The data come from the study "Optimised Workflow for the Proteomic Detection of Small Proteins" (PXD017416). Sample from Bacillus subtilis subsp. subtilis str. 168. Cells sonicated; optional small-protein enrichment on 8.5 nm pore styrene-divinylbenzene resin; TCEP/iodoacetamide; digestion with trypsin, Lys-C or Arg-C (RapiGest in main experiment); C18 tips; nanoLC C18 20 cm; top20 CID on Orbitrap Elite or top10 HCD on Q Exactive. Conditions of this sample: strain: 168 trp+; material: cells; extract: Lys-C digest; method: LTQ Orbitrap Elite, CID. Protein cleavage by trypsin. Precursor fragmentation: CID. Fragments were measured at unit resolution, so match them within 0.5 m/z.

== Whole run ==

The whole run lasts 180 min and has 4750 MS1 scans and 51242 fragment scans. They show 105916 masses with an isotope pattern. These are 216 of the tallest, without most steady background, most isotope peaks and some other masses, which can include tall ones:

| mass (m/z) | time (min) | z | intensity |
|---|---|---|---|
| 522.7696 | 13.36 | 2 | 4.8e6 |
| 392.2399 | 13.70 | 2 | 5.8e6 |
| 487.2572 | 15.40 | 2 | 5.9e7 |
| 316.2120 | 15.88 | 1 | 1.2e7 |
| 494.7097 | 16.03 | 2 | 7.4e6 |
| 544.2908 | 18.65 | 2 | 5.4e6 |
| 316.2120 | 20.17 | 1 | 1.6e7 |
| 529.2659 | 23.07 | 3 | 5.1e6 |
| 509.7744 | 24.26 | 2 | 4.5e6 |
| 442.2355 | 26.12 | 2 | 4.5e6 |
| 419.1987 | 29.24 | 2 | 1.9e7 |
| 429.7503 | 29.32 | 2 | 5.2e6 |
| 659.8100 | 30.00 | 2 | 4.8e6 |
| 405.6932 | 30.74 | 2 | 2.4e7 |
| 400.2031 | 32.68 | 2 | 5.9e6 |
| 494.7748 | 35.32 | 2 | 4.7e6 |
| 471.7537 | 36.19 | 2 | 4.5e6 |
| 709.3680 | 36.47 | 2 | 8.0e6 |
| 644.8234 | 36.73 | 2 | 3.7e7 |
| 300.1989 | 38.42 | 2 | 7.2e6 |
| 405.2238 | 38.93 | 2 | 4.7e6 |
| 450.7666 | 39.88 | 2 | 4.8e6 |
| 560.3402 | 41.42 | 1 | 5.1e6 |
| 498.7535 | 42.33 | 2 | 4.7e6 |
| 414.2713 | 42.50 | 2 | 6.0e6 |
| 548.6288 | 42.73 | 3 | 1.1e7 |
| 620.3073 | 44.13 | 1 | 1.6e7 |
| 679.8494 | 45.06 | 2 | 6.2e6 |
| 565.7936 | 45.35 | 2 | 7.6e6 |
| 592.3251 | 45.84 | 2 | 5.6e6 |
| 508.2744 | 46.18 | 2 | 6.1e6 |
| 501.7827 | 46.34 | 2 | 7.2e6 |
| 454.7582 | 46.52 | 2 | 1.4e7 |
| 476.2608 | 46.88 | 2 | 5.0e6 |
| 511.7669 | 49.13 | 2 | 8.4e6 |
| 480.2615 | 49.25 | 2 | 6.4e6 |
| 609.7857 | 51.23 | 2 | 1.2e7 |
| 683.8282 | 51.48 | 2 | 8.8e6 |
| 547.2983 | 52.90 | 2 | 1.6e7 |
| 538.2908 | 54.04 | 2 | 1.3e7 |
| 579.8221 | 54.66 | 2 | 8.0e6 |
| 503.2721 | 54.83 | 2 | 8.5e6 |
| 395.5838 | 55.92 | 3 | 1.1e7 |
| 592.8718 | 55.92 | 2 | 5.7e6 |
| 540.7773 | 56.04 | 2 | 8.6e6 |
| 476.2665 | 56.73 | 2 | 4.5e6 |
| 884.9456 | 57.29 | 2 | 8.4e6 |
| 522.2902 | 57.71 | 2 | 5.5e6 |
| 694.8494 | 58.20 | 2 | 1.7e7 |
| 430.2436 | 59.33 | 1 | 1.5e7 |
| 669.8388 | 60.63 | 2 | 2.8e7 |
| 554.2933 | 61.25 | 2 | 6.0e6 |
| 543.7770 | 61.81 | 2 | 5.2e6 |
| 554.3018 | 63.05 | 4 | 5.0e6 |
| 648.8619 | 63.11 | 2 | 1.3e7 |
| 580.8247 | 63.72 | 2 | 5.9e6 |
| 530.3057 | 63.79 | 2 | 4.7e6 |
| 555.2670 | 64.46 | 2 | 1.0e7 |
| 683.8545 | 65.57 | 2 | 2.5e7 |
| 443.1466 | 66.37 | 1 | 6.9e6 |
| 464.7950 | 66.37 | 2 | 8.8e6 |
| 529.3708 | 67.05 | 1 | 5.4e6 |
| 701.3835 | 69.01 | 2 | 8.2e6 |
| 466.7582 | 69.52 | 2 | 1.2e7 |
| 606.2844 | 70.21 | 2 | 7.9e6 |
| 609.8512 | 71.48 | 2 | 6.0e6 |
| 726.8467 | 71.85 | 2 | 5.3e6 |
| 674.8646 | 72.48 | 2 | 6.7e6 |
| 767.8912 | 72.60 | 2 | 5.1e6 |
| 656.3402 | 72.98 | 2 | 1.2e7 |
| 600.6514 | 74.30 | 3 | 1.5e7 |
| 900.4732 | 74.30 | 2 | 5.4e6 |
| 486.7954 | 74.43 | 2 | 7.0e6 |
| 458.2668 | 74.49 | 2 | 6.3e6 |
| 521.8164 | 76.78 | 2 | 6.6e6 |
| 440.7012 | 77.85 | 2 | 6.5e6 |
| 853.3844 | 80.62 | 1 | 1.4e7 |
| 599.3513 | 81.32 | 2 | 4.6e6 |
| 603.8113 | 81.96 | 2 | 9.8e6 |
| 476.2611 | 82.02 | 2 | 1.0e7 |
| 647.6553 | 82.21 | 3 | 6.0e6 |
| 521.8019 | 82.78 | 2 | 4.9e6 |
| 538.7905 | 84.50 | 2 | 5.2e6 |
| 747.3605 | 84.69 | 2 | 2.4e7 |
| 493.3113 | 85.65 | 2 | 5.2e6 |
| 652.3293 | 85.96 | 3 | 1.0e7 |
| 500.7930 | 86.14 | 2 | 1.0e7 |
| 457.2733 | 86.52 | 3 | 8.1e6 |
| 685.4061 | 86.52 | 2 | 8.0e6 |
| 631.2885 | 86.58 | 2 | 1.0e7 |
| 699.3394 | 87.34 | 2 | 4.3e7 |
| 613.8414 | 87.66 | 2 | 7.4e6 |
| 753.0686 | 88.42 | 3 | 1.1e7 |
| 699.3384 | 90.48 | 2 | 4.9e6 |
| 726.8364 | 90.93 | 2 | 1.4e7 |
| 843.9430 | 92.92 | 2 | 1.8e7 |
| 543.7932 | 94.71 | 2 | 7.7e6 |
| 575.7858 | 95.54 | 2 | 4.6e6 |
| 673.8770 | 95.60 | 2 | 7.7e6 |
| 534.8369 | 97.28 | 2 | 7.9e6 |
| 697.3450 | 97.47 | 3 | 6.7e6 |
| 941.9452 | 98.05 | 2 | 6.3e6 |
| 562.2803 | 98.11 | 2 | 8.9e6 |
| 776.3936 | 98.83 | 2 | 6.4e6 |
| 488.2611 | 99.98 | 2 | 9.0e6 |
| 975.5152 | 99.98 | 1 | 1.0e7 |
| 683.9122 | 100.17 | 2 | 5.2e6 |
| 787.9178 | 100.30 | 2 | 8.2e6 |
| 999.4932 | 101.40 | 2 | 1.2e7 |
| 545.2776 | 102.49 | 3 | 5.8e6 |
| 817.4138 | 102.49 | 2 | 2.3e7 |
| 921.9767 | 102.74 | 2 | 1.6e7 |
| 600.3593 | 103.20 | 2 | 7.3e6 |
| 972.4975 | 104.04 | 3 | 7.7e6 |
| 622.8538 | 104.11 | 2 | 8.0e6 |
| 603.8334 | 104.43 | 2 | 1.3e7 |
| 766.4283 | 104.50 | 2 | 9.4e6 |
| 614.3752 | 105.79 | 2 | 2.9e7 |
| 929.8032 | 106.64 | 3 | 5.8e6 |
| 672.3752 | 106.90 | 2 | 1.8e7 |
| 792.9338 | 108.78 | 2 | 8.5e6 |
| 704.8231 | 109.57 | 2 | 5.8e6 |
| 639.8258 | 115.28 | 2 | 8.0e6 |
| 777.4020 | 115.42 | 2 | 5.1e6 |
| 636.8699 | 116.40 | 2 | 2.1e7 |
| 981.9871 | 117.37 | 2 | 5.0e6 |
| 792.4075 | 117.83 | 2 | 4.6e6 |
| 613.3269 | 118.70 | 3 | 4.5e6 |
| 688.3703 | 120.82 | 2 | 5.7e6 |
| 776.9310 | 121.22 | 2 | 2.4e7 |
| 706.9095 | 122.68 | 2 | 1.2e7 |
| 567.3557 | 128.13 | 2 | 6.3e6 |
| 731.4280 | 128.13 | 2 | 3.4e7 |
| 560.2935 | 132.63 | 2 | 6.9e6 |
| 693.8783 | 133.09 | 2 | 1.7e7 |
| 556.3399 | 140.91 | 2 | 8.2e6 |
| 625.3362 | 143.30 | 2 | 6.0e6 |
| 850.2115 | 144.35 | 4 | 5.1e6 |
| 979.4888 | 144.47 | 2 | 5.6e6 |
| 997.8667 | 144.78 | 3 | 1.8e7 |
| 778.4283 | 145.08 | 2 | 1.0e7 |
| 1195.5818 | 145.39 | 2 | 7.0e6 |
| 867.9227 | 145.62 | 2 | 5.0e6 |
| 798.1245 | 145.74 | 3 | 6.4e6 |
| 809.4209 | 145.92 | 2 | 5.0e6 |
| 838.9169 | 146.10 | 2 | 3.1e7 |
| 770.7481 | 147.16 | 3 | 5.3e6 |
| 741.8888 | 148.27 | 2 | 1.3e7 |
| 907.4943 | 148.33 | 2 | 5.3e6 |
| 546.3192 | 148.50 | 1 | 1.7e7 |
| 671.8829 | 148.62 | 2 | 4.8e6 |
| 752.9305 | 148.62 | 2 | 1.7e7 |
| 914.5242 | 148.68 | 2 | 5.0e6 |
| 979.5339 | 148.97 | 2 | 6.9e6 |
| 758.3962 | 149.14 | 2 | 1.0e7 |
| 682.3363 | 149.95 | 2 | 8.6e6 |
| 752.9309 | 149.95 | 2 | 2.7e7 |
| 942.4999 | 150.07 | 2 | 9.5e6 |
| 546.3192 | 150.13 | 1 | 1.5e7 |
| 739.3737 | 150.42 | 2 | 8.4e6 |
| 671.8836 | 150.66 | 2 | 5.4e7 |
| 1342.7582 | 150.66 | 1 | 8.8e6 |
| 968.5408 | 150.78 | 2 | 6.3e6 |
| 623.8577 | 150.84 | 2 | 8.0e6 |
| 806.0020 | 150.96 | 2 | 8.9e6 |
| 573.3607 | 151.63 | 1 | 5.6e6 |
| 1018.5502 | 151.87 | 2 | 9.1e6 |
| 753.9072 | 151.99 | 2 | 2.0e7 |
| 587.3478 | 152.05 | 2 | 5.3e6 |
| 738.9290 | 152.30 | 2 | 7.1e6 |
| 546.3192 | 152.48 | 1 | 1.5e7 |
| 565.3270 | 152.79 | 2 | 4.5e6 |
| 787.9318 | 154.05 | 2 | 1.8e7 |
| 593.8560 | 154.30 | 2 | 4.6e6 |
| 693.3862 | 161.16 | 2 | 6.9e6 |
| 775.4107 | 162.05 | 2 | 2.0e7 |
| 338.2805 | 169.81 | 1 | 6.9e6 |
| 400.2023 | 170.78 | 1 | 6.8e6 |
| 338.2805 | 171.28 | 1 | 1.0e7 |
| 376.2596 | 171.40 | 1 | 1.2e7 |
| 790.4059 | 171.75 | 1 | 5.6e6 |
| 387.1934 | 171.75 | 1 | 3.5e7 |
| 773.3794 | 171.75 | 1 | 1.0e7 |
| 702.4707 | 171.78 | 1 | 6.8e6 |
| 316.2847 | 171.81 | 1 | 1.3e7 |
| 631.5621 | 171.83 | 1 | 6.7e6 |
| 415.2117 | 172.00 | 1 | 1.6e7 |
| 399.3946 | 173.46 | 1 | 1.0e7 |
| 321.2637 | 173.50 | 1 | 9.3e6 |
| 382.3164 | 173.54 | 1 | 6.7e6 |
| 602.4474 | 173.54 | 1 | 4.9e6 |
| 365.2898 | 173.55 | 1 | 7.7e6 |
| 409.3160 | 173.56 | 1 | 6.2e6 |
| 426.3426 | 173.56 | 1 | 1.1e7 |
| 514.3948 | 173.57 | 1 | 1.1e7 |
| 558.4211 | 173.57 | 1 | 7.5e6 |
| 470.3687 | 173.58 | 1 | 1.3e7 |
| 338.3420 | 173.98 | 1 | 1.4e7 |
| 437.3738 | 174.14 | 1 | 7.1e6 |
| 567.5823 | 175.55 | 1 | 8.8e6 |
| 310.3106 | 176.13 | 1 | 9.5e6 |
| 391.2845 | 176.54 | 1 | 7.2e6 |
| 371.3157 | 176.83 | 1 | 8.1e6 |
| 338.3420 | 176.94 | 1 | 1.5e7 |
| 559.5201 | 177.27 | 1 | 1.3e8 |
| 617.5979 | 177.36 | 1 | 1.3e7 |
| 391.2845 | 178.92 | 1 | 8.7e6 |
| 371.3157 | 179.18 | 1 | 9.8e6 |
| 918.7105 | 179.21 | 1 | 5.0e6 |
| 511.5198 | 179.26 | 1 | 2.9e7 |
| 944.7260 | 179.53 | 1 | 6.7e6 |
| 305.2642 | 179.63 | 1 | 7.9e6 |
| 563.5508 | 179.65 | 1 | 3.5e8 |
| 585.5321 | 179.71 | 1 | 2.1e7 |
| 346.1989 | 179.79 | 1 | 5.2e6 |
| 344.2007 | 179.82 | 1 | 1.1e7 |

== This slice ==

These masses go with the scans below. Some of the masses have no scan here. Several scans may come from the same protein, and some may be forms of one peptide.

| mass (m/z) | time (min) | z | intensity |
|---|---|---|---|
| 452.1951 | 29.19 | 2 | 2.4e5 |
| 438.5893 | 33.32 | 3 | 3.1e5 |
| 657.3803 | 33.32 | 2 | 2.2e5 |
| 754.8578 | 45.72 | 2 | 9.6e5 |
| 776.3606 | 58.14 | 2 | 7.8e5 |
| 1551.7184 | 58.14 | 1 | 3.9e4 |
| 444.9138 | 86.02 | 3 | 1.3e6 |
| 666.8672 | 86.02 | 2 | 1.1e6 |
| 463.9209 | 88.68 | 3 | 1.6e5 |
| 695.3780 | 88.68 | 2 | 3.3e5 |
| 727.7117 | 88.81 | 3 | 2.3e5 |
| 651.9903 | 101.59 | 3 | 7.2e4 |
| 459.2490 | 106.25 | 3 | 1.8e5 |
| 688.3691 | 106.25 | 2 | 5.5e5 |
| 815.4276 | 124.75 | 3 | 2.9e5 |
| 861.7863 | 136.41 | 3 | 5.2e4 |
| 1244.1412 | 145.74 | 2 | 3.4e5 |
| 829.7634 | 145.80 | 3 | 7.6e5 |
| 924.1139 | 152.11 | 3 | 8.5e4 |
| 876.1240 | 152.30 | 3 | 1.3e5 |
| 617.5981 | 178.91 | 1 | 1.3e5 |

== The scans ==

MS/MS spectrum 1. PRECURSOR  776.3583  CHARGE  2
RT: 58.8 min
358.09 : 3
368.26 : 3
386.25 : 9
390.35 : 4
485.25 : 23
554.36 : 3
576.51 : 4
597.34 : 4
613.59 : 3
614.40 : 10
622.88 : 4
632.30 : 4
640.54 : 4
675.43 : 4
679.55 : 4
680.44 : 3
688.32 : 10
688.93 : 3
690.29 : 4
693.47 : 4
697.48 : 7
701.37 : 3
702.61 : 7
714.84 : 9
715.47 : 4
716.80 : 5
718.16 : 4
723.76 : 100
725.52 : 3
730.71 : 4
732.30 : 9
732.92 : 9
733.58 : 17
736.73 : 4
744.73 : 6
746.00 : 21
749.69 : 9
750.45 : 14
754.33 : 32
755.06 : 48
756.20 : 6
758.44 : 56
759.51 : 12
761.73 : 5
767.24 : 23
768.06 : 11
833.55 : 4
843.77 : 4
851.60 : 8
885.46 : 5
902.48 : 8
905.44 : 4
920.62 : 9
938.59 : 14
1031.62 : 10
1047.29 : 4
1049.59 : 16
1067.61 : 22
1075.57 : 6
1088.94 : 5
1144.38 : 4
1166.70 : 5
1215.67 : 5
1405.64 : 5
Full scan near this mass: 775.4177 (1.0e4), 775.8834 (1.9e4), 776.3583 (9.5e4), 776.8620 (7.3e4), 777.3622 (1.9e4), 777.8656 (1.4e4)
Interpretation: [+43.0058]-DLNVESTGDTSAATK - 85%; another sequence or form - 15%
Assignments: 368.26 -> b3-H2O; 386.25 -> b3; 390.35 -> y4; 485.25 -> b4; 597.34 -> b5-NH3; 614.40 -> b5; 675.43 -> y7-H2O; 693.47 -> y7; 697.48 -> y14++; 701.37 -> b6; 750.45 -> y8; 767.24 -> prec-H2O++; 833.55 -> y9-H2O; 851.60 -> y9; 920.62 -> y10-H2O; 938.59 -> y10; 1049.59 -> y11-H2O; 1067.61 -> y11; 1075.57 -> b10; 1166.70 -> y12; 1215.67 -> b12-H2O; 1405.64 -> b14

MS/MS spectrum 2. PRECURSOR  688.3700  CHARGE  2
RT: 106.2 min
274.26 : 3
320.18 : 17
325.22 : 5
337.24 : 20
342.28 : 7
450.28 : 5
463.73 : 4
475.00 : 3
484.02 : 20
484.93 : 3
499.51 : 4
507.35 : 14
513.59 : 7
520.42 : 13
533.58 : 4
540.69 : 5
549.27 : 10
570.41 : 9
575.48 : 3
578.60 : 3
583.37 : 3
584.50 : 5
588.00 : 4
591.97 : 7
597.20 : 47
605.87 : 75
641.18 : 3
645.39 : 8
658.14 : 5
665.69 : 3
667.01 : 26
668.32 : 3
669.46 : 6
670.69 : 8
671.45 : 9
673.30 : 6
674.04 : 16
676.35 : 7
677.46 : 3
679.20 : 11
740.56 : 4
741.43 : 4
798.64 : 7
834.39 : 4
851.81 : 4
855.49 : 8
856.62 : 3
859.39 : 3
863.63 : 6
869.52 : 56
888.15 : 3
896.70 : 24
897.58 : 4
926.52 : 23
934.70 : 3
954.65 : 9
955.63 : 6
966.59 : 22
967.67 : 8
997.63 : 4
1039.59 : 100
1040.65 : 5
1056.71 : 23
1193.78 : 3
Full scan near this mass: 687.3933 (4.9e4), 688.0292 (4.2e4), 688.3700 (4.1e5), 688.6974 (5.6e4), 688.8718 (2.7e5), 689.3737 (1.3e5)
Interpretation: ALADAAREAGLK[+43.0058]F - 90%
Assignments: 320.18 -> y2-NH3; 337.24 -> y2; 450.28 -> y3; 507.35 -> y4; 520.42 -> b11++; 605.87 -> b12++; 669.46 -> b7; 679.20 -> prec-H2O++; 863.63 -> y7; 869.52 -> b9; 926.52 -> b10; 934.70 -> y8; 1039.59 -> b11; 1040.65 -> b11 isotope

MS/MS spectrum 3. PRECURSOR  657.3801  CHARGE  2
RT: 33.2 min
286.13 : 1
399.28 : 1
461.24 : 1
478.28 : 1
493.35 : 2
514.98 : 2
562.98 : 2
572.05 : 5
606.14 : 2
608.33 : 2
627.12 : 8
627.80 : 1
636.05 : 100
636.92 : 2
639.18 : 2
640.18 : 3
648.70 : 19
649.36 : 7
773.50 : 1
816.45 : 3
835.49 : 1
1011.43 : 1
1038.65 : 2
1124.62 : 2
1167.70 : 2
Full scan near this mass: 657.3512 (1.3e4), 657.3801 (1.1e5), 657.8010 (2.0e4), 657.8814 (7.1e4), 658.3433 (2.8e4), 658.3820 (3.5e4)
Interpretation: VGELVAK[+43.0058]RAAEK - 20%; VGELVAKRAAEK[+43.0058] - 10%; another sequence or form - 70%
Assignments for the leading candidate: 286.13 -> b3; 399.28 -> b4; 608.33 -> y11++; 648.70 -> prec-H2O++; 649.36 -> prec-NH3++; 816.45 -> y7; 1038.65 -> b10; 1167.70 -> b11

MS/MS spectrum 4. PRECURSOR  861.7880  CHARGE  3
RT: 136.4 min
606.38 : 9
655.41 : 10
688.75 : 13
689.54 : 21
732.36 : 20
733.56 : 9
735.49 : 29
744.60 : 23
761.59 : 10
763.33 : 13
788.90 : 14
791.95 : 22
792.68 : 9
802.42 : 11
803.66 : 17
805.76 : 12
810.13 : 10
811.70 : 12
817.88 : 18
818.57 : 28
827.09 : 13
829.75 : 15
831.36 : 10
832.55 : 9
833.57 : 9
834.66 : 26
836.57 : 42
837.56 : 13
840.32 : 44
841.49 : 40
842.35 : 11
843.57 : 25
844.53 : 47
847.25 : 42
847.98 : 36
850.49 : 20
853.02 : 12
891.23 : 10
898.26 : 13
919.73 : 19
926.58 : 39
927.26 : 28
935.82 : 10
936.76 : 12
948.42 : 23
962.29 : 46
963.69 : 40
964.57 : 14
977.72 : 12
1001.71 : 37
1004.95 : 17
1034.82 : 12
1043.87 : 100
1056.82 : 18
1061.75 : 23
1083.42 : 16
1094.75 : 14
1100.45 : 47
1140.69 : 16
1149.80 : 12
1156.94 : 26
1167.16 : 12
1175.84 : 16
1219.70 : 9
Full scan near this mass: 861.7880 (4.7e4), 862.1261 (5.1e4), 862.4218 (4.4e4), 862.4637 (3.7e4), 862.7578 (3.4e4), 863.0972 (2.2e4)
Interpretation: AAELIYAGIVGDTGRFLFPNTTEK - 99%
Assignments: 689.54 -> y6; 744.60 -> b15++; 791.95 -> y14++; 836.57 -> y7; 837.56 -> y7 isotope; 898.26 -> y16++; 926.58 -> y17++; 948.42 -> b18++; 962.29 -> y18++; 1001.71 -> b10; 1043.87 -> y19++; 1100.45 -> y20++; 1156.94 -> y21++

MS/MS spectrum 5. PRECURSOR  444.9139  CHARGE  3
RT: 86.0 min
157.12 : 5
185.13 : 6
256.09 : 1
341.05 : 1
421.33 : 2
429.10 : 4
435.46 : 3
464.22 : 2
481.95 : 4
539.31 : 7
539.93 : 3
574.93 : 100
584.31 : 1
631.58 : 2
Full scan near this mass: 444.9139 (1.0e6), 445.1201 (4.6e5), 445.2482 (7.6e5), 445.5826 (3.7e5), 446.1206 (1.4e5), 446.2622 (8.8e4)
Interpretation: ALADAAREAGLKF - 99%
Assignments: 157.12 -> a2; 185.13 -> b2; 256.09 -> b3; 435.46 -> b9++; 464.22 -> y4; 481.95 -> y9++; 539.31 -> y10++; 574.93 -> y11++; 631.58 -> y12++

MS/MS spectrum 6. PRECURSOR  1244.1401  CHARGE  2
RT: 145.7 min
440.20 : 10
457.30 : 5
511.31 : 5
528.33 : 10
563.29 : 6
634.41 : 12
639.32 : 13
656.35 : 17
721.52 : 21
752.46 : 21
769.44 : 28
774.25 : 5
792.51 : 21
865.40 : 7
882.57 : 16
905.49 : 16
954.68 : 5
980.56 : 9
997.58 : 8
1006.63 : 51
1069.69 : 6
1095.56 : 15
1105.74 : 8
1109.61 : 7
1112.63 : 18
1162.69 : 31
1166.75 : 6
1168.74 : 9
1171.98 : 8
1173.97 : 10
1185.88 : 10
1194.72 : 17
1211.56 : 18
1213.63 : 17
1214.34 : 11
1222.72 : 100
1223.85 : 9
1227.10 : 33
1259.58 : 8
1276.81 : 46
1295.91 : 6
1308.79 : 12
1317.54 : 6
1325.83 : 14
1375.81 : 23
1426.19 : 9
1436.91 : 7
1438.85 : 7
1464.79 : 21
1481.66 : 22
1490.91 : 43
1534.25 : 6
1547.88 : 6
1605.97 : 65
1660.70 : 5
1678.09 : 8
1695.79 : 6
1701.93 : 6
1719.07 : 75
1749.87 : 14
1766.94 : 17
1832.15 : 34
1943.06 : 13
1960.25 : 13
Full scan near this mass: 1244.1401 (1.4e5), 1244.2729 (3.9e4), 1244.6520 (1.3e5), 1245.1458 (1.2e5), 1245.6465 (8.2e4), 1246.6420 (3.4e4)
Interpretation: [+43.0058]-HIYAQIIDDVNGVTLASASTLDK - 80%; another sequence or form - 20%
Assignments: 457.30 -> b3; 511.31 -> b4-NH3; 528.33 -> b4; 563.29 -> y5; 634.41 -> y6; 639.32 -> b5-NH3; 656.35 -> b5; 721.52 -> y7; 752.46 -> b6-NH3; 769.44 -> b6; 792.51 -> y8; 865.40 -> b7-NH3; 882.57 -> b7; 905.49 -> y9; 980.56 -> b8-NH3 or y19++; 997.58 -> b8; 1006.63 -> y10; 1095.56 -> b9-NH3; 1105.74 -> y11; 1112.63 -> b9; 1162.69 -> y12; 1194.72 -> b10-NH3; 1211.56 -> b10; 1276.81 -> y13; 1308.79 -> b11-NH3; 1325.83 -> b11; 1375.81 -> y14; 1464.79 -> b13-NH3; 1481.66 -> b13; 1490.91 -> y15; 1605.97 -> y16; 1678.09 -> b15-H2O; 1695.79 -> b15; 1701.93 -> y17-NH3; 1719.07 -> y17; 1749.87 -> b16-NH3; 1766.94 -> b16; 1832.15 -> y18; 1943.06 -> y19-NH3; 1960.25 -> y19

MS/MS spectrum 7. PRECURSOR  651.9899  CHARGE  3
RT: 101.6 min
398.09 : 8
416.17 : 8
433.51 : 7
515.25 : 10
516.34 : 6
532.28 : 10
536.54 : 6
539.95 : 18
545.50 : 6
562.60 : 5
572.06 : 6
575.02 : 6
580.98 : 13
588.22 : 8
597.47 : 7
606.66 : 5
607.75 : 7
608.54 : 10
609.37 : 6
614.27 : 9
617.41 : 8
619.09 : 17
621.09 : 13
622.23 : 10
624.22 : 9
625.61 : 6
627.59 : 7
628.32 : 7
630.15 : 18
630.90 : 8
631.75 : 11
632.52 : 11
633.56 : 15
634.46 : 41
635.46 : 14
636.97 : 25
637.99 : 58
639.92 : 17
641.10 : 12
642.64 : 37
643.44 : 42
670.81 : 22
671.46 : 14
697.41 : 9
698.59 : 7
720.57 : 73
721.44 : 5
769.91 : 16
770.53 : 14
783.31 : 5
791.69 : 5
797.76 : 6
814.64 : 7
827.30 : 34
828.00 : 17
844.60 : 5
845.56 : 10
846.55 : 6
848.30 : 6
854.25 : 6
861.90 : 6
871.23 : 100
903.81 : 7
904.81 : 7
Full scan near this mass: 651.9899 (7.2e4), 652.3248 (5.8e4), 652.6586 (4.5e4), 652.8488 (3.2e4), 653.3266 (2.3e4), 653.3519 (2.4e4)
Interpretation: [+43.0058]-GISDVVFDRGGYLYHGR - 70%; another sequence or form - 30%
Assignments: 416.17 -> b4; 515.25 -> b5; 532.28 -> y4; 539.95 -> y9++; 614.27 -> b6; 670.81 -> y11++; 720.57 -> y12++; 769.91 -> y13++; 827.30 -> y14++; 871.23 -> y15++

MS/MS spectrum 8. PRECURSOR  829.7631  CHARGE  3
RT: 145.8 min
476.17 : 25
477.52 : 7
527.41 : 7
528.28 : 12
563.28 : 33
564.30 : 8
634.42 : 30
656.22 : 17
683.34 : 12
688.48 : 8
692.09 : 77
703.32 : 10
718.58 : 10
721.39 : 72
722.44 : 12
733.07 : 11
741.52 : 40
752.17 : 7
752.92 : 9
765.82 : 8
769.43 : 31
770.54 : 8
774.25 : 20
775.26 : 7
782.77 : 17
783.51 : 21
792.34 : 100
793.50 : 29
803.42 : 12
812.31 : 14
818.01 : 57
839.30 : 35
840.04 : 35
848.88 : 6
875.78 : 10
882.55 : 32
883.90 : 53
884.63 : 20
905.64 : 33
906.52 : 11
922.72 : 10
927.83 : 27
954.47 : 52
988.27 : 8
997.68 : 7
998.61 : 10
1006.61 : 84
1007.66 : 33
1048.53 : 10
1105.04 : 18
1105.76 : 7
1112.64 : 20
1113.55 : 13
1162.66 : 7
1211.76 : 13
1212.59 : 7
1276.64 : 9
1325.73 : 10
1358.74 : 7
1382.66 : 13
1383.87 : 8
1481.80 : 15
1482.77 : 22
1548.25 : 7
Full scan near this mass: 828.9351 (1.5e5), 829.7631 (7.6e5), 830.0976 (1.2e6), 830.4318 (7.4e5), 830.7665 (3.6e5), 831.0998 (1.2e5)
Interpretation: [+43.0058]-HIYAQIIDDVNGVTLASASTLDK - 70%; another sequence or form - 30%
Assignments: 528.28 -> b4; 563.28 -> y5; 564.30 -> y5 isotope; 634.42 -> y6; 656.22 -> b5; 688.48 -> y14++; 692.09 -> b12++; 703.32 -> y7-H2O; 721.39 -> y7; 722.44 -> y7 isotope; 741.52 -> b13++; 769.43 -> b6; 770.54 -> b6 isotope; 792.34 -> y8 or b14++; 803.42 -> y16++; 882.55 -> b7; 883.90 -> b16++; 905.64 -> y9; 906.52 -> y9 isotope; 927.83 -> b17++; 1006.61 -> y10; 1007.66 -> y10 isotope; 1105.76 -> y11; 1112.64 -> b9; 1162.66 -> y12; 1211.76 -> b10; 1212.59 -> b10 isotope; 1276.64 -> y13; 1325.73 -> b11; 1358.74 -> y14-NH3; 1382.66 -> b12; 1481.80 -> b13

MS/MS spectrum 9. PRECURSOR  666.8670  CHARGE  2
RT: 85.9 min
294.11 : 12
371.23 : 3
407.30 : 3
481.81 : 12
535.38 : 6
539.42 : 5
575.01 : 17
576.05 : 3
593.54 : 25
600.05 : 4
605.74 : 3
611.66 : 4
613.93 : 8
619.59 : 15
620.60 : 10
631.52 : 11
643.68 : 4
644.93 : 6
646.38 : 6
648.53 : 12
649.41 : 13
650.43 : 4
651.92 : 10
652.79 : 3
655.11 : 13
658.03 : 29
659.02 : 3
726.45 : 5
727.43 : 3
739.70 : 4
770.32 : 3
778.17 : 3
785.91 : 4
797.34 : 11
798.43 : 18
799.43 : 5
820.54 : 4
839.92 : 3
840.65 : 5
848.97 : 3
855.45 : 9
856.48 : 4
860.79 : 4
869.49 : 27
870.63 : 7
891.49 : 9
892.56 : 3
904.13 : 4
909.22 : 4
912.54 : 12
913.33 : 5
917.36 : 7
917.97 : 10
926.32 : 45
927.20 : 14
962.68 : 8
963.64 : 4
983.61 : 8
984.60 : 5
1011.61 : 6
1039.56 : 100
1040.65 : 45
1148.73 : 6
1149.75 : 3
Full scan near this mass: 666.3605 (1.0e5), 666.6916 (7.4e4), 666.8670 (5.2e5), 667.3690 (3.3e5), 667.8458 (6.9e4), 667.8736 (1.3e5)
Same neutral mass as scan 5, in a different charge state and at about the same time. Recurring here: scan 5's y9++, y10++, y11++ and y12++.
Interpretation: ALADAAREAGLKF - 99%
Assignments: 294.11 -> y2; 371.23 -> b4; 407.30 -> y3; 481.81 -> y9++; 535.38 -> y5; 539.42 -> y10++; 575.01 -> y11++; 631.52 -> y12++; 646.38 -> y6-H2O; 658.03 -> prec-H2O++; 798.43 -> b8; 799.43 -> b8 isotope; 820.54 -> y7; 869.49 -> b9; 870.63 -> b9 isotope; 891.49 -> y8; 892.56 -> y8 isotope; 926.32 -> b10; 927.20 -> b10 isotope; 962.68 -> y9; 963.64 -> y9 isotope; 1039.56 -> b11; 1040.65 -> b11 isotope; 1148.73 -> y11

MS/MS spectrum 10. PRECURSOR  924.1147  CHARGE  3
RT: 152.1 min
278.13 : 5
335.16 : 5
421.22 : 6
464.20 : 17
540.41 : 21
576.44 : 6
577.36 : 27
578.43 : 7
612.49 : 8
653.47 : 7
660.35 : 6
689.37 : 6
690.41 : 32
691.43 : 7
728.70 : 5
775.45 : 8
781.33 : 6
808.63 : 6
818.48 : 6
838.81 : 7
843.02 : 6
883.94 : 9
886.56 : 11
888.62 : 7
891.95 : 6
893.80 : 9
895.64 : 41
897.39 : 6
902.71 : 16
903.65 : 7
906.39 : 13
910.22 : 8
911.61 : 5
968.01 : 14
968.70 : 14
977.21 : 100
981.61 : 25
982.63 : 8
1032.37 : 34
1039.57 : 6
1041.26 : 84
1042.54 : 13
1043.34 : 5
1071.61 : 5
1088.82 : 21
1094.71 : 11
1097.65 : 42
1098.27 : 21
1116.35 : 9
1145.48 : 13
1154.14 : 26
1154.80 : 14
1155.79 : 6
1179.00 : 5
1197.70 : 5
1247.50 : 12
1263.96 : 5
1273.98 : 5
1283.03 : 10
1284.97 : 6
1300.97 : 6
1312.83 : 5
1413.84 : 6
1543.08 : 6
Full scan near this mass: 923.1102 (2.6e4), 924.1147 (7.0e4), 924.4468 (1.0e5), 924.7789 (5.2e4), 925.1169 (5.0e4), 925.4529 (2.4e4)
Interpretation: [+43.0058]-YAGELIQYPFSSSELFNQLYETK - 85%; another sequence or form - 15%
Assignments: 278.13 -> b2; 335.16 -> b3; 464.20 -> b4; 540.41 -> y4; 577.36 -> b5; 653.47 -> y5; 690.41 -> b6; 781.33 -> y6; 808.63 -> b14++; 818.48 -> b7; 886.56 -> y15-H2O++; 895.64 -> y7 or y15++; 968.01 -> y16-H2O++; 977.21 -> y16++; 981.61 -> b8; 982.63 -> b8 isotope; 1032.37 -> y17-H2O++; 1041.26 -> y17++; 1042.54 -> y8; 1088.82 -> y18-H2O++; 1097.65 -> y18++; 1116.35 -> b19++; 1145.48 -> y19-H2O++ or y19-NH3++; 1154.14 -> y19++; 1247.50 -> y21++; 1283.03 -> y22++

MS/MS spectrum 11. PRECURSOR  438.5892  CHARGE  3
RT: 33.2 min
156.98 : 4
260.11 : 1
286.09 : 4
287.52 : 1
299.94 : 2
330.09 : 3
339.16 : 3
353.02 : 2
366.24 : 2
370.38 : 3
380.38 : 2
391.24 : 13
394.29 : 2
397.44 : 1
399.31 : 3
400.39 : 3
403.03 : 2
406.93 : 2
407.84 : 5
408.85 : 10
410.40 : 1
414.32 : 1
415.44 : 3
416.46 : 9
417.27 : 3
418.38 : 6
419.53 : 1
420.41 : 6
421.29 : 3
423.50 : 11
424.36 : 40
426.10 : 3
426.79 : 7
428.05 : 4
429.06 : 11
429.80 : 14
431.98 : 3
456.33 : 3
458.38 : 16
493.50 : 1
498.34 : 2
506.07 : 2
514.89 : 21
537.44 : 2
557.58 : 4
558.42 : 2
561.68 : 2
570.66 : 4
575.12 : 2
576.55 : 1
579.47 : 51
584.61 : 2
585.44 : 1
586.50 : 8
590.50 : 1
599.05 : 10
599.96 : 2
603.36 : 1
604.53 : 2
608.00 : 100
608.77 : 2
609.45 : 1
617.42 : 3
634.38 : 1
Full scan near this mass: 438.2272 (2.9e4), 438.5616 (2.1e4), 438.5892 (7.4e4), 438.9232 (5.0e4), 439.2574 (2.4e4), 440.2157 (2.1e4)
Interpretation: VGELVAK[+43.0058]RAAEK - 80%; another sequence or form - 20%
Assignments: 156.98 -> b2; 286.09 -> b3; 399.31 -> b4; 408.85 -> y7++; 418.38 -> y4; 419.53 -> y4 isotope; 458.38 -> y8++; 514.89 -> y9++; 579.47 -> y10++; 599.05 -> y11-H2O++; 608.00 -> y11++

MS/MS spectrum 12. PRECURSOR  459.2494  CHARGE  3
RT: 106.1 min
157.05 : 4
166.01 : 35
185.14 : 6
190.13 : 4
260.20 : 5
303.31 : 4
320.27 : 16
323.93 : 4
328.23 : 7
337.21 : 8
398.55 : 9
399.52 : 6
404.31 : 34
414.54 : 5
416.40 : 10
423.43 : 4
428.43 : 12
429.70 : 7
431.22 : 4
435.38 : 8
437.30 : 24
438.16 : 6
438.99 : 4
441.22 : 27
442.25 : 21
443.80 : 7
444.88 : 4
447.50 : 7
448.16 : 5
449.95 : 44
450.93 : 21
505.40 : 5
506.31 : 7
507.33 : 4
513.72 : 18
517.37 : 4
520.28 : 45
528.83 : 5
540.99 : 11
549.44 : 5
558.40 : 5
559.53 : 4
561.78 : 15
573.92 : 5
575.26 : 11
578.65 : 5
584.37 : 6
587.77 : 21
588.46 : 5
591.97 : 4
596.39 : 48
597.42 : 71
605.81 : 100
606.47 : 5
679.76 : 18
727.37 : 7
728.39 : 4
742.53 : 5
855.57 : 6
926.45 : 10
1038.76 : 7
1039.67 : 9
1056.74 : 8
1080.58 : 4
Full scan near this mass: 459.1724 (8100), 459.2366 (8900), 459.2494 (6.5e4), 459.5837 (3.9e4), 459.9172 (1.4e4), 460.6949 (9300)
The same neutral mass as scan 2, at another charge and at about the same time. Shared peaks include scan 2's b10, b11, b11++, b12++, y2 and y3.
Interpretation: ALADAAREAGLK[+43.0058]F - 90%
Assignments: 157.05 -> a2; 166.01 -> y1; 185.14 -> b2; 320.27 -> y2-NH3; 337.21 -> y2; 404.31 -> b12+++; 435.38 -> b9++; 449.95 -> y3; 520.28 -> b11++; 587.77 -> y11-NH3++ or y11-H2O++; 596.39 -> y11++; 605.81 -> b12++; 926.45 -> b10; 1039.67 -> b11

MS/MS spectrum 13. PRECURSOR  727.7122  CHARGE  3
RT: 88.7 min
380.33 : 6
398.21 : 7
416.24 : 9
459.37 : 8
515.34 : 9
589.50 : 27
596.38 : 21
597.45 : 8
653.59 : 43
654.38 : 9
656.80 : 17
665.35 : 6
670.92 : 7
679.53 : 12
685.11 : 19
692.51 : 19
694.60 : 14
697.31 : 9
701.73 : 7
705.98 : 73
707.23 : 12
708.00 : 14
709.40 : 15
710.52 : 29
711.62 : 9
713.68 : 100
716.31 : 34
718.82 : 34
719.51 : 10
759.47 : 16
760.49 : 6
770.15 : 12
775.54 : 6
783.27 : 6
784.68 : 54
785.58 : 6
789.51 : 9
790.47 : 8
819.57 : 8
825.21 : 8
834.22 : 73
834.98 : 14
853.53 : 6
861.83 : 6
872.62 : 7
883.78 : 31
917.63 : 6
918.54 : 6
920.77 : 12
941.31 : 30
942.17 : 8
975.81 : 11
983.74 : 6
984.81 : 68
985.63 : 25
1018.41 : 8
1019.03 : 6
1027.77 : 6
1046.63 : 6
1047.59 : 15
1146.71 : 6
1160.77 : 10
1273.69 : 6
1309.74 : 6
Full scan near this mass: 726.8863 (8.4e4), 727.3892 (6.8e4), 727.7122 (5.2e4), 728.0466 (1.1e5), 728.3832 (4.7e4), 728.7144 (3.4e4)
Interpretation: [+43.0058]-GISDVVFDRGGYLYHGRVK - 65%; another sequence or form - 35%
Assignments: 380.33 -> y6++; 398.21 -> b4-H2O; 416.24 -> b4; 459.37 -> y4; 515.34 -> b5; 589.50 -> y15+++; 596.38 -> y5; 597.45 -> y5 isotope; 653.59 -> y11++; 656.80 -> y17+++; 694.60 -> y18+++; 759.47 -> y6; 760.49 -> y6 isotope; 775.54 -> y13-H2O++; 784.68 -> y13++; 834.22 -> y14++; 861.83 -> b15++; 872.62 -> y7; 883.78 -> y15++; 941.31 -> y16++; 984.81 -> y17++; 1146.71 -> b11; 1309.74 -> b12

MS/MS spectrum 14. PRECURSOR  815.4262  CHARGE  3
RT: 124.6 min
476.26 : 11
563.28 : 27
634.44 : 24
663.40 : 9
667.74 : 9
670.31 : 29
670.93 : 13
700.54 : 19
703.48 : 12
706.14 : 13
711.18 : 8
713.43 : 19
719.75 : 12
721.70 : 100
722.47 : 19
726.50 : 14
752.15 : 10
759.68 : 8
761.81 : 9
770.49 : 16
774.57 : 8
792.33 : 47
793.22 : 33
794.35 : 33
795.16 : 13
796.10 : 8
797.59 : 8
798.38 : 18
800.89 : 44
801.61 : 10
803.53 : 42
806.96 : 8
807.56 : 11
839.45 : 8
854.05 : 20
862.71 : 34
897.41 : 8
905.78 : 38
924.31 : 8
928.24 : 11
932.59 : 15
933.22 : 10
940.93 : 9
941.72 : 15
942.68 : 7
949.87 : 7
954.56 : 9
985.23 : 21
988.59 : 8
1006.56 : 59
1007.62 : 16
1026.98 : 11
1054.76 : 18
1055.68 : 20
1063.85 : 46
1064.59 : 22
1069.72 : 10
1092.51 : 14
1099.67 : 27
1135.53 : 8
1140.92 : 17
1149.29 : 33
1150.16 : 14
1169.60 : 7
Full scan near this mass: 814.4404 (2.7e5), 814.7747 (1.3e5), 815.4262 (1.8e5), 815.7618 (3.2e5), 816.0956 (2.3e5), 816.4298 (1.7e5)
Interpretation: HIYAQIIDDVNGVTLASASTLDK - 99%
Assignments: 476.26 -> y4; 563.28 -> y5; 634.44 -> y6; 670.31 -> b12++; 711.18 -> b13-H2O++; 721.70 -> y7; 726.50 -> b6; 770.49 -> b14++; 792.33 -> y8; 803.53 -> y16++; 839.45 -> b7; 862.71 -> b16++; 905.78 -> y9 or b17++; 941.72 -> b18++; 954.56 -> b8; 985.23 -> b19++; 988.59 -> y10-H2O; 1006.56 -> y10; 1007.62 -> y10 isotope; 1069.72 -> b9; 1092.51 -> b21++

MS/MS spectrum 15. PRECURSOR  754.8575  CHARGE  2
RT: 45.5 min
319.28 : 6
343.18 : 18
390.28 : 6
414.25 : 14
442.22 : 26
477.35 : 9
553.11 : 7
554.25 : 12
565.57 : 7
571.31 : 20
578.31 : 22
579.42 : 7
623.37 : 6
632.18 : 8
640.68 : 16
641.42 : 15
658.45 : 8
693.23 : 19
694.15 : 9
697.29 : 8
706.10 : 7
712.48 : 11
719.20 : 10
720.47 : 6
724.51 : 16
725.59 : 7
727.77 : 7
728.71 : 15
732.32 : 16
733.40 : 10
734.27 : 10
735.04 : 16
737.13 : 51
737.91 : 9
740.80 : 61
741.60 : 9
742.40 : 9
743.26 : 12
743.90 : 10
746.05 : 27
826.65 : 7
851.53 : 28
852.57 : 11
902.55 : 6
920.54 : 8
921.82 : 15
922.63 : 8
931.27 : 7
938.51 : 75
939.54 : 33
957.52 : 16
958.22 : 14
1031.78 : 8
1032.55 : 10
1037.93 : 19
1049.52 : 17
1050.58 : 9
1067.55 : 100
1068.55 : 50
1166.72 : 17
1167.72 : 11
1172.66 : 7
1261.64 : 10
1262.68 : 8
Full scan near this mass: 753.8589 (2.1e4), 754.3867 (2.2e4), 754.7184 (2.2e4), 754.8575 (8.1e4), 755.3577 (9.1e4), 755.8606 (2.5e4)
Relative to scan 1, this peptide measures about 43.00 Da lighter. Shared peaks include scan 1's y4, y7, y9, y10, y11, y12 and y14++. Moved by the same mass: scan 1's b3 to 343.18, b4 to 442.22, b5 to 571.31, b6 to 658.45, b10 to 1032.55.
Interpretation: DLNVESTGDTSAATK - 99%
Assignments: 319.28 -> y3; 343.18 -> b3; 390.28 -> y4; 414.25 -> a4; 442.22 -> b4; 477.35 -> y5; 554.25 -> b5-NH3; 571.31 -> b5; 578.31 -> y6; 579.42 -> y6 isotope; 658.45 -> b6; 693.23 -> y7; 694.15 -> y7 isotope; 697.29 -> y14++; 742.40 -> b7-NH3; 746.05 -> prec-H2O++; 851.53 -> y9; 852.57 -> y9 isotope; 938.51 -> y10; 939.54 -> y10 isotope; 1032.55 -> b10; 1049.52 -> y11-H2O; 1050.58 -> y11-H2O isotope; 1067.55 -> y11; 1068.55 -> y11 isotope; 1166.72 -> y12; 1167.72 -> y12 isotope; 1172.66 -> b12-H2O; 1261.64 -> b13

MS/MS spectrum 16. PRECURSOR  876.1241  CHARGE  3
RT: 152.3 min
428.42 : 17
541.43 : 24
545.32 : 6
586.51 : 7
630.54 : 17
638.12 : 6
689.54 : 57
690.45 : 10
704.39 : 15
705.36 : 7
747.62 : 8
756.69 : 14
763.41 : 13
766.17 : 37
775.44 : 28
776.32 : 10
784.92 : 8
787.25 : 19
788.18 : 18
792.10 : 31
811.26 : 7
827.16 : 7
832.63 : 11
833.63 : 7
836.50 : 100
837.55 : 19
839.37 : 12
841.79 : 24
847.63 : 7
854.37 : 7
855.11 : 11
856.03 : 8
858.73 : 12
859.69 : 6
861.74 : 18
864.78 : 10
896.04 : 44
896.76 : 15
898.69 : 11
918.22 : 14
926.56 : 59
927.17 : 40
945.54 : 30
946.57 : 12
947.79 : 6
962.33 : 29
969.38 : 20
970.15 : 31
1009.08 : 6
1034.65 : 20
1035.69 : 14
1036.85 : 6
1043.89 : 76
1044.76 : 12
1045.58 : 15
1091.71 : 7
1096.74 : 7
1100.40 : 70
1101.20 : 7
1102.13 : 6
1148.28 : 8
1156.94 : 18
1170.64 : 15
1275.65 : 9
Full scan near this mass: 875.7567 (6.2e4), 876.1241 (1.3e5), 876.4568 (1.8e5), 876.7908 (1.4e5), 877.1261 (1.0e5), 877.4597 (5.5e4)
Compared with scan 4, this peptide measures about 43.01 Da heavier. The peaks in common include scan 4's y6, y7, y14++, y17++, y18++, y19++, y20++ and y21++. Moved by the same mass, divided by the ion's charge: that scan's b15++ to 766.17.
Interpretation: [+43.0058]-AAELIYAGIVGDTGRFLFPNTTEK - 80%; another sequence or form - 20%
Assignments: 428.42 -> b4; 541.43 -> b5; 689.54 -> y6; 690.45 -> y6 isotope; 704.39 -> b6; 705.36 -> b6 isotope; 763.41 -> y13++; 766.17 -> b15++; 775.44 -> b7; 776.32 -> b7 isotope; 792.10 -> y14++; 832.63 -> b8 or y15-H2O++; 836.50 -> y7; 837.55 -> y7 isotope; 841.79 -> y15++; 896.04 -> b17++; 926.56 -> y17++; 945.54 -> b9; 946.57 -> b9 isotope; 962.33 -> y18++; 1009.08 -> b19-H2O++; 1043.89 -> y19++; 1096.74 -> y9; 1100.40 -> y20++; 1156.94 -> y21++

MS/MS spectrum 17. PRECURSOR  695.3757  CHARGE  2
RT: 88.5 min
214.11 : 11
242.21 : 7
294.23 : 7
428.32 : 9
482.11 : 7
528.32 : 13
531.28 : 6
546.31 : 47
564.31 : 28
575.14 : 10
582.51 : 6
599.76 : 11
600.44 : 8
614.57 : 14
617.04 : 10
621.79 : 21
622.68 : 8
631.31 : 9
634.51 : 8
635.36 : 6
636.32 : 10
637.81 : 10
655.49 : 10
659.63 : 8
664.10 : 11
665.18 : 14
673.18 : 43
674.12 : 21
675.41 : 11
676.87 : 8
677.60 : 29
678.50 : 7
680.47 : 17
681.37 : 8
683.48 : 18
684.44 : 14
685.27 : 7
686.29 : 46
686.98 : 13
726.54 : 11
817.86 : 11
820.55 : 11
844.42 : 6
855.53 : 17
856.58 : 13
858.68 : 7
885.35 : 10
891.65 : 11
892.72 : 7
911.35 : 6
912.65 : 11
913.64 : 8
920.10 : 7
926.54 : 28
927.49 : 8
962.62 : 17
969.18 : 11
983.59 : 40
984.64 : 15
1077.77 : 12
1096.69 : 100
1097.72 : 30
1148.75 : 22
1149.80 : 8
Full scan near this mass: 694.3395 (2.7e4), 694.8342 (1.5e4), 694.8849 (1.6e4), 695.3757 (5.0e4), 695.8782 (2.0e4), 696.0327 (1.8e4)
Relative to scan 5, the neutral mass is about 57.02 Da heavier. Recurring here: that scan's y9++ and y11++. Moved by the same mass: that scan's b2 to 242.21.
Interpretation: [+57.0215]-ALADAAREAGLKF - 70%; another sequence or form - 30%
Assignments: 242.21 -> b2; 294.23 -> y2; 428.32 -> b4; 482.11 -> y9++; 575.14 -> y11++; 686.29 -> prec-H2O++; 726.54 -> b7; 820.55 -> y7; 855.53 -> b8; 891.65 -> y8; 892.72 -> y8 isotope; 926.54 -> b9; 927.49 -> b9 isotope; 962.62 -> y9; 983.59 -> b10; 984.64 -> b10 isotope; 1077.77 -> y10; 1096.69 -> b11; 1097.72 -> b11 isotope; 1148.75 -> y11; 1149.80 -> y11 isotope

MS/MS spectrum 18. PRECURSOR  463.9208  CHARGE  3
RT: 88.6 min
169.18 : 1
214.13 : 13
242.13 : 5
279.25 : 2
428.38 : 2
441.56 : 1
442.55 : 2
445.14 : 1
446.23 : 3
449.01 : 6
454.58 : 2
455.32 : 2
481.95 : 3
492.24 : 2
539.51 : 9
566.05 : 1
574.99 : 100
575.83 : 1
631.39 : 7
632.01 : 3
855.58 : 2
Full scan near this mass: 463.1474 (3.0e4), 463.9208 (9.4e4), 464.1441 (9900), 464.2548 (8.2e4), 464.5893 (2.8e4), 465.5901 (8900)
Against scan 5, the neutral mass is about 57.02 Da heavier. Shared peaks include scan 5's y9++, y10++, y11++ and y12++. Shifted by that mass: scan 5's b2 to 242.13.
Interpretation: [+57.0215]-ALADAAREAGLKF - 85%; another sequence or form - 15%
Assignments: 214.13 -> a2; 242.13 -> b2; 428.38 -> b4; 481.95 -> y9++; 539.51 -> y10++; 574.99 -> y11++; 631.39 -> y12++; 855.58 -> b8

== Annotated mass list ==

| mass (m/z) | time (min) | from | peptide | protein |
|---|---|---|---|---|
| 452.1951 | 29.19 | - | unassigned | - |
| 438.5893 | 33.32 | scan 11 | VGELVAK[+43.0058]RAAEK (uncertain) | rplR, if the peptide is right |
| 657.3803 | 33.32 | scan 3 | VGELVAK[+43.0058]RAAEK (only a guess) | rplR, if the peptide is right |
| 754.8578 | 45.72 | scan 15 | DLNVESTGDTSAATK | rplR |
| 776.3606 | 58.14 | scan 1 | [+43.0058]-DLNVESTGDTSAATK | rplR |
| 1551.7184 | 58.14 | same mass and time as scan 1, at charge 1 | [+43.0058]-DLNVESTGDTSAATK | rplR |
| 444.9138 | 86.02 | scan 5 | ALADAAREAGLKF | rplR |
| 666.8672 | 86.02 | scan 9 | ALADAAREAGLKF | rplR |
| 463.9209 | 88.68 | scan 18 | [+57.0215]-ALADAAREAGLKF | rplR |
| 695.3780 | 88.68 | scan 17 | [+57.0215]-ALADAAREAGLKF (uncertain) | rplR, if the peptide is right |
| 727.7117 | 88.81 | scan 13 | [+43.0058]-GISDVVFDRGGYLYHGRVK (uncertain) | rplR, if the peptide is right |
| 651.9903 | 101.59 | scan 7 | [+43.0058]-GISDVVFDRGGYLYHGR (uncertain) | rplR, if the peptide is right |
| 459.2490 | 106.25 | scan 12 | ALADAAREAGLK[+43.0058]F | rplR |
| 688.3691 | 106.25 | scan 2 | ALADAAREAGLK[+43.0058]F | rplR |
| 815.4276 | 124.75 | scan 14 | HIYAQIIDDVNGVTLASASTLDK | rplR |
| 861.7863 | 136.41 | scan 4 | AAELIYAGIVGDTGRFLFPNTTEK | nrnA |
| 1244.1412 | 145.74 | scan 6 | [+43.0058]-HIYAQIIDDVNGVTLASASTLDK (uncertain) | rplR, if the peptide is right |
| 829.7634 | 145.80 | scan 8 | [+43.0058]-HIYAQIIDDVNGVTLASASTLDK (uncertain) | rplR, if the peptide is right |
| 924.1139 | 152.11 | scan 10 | [+43.0058]-YAGELIQYPFSSSELFNQLYETK | nrnA |
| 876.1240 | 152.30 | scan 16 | [+43.0058]-AAELIYAGIVGDTGRFLFPNTTEK (uncertain) | nrnA, if the peptide is right |
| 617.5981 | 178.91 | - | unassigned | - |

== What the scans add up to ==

- Scans 1, 2, 5, 9, 12, 14, 15 and 18: 3 peptides of Large ribosomal subunit protein uL18 (rplR, P46899). These scans cover residues 39-76 and 108-120 of its 120 residues. Scans 3, 6, 7, 8, 11, 13 and 17 may belong here too.
- Scans 4 and 10: 2 peptides of Bifunctional oligoribonuclease and PAP phosphatase NrnA (nrnA, O34600). These scans cover residues 145-168 and 172-194 of its 313 residues. Scan 16 may belong here too.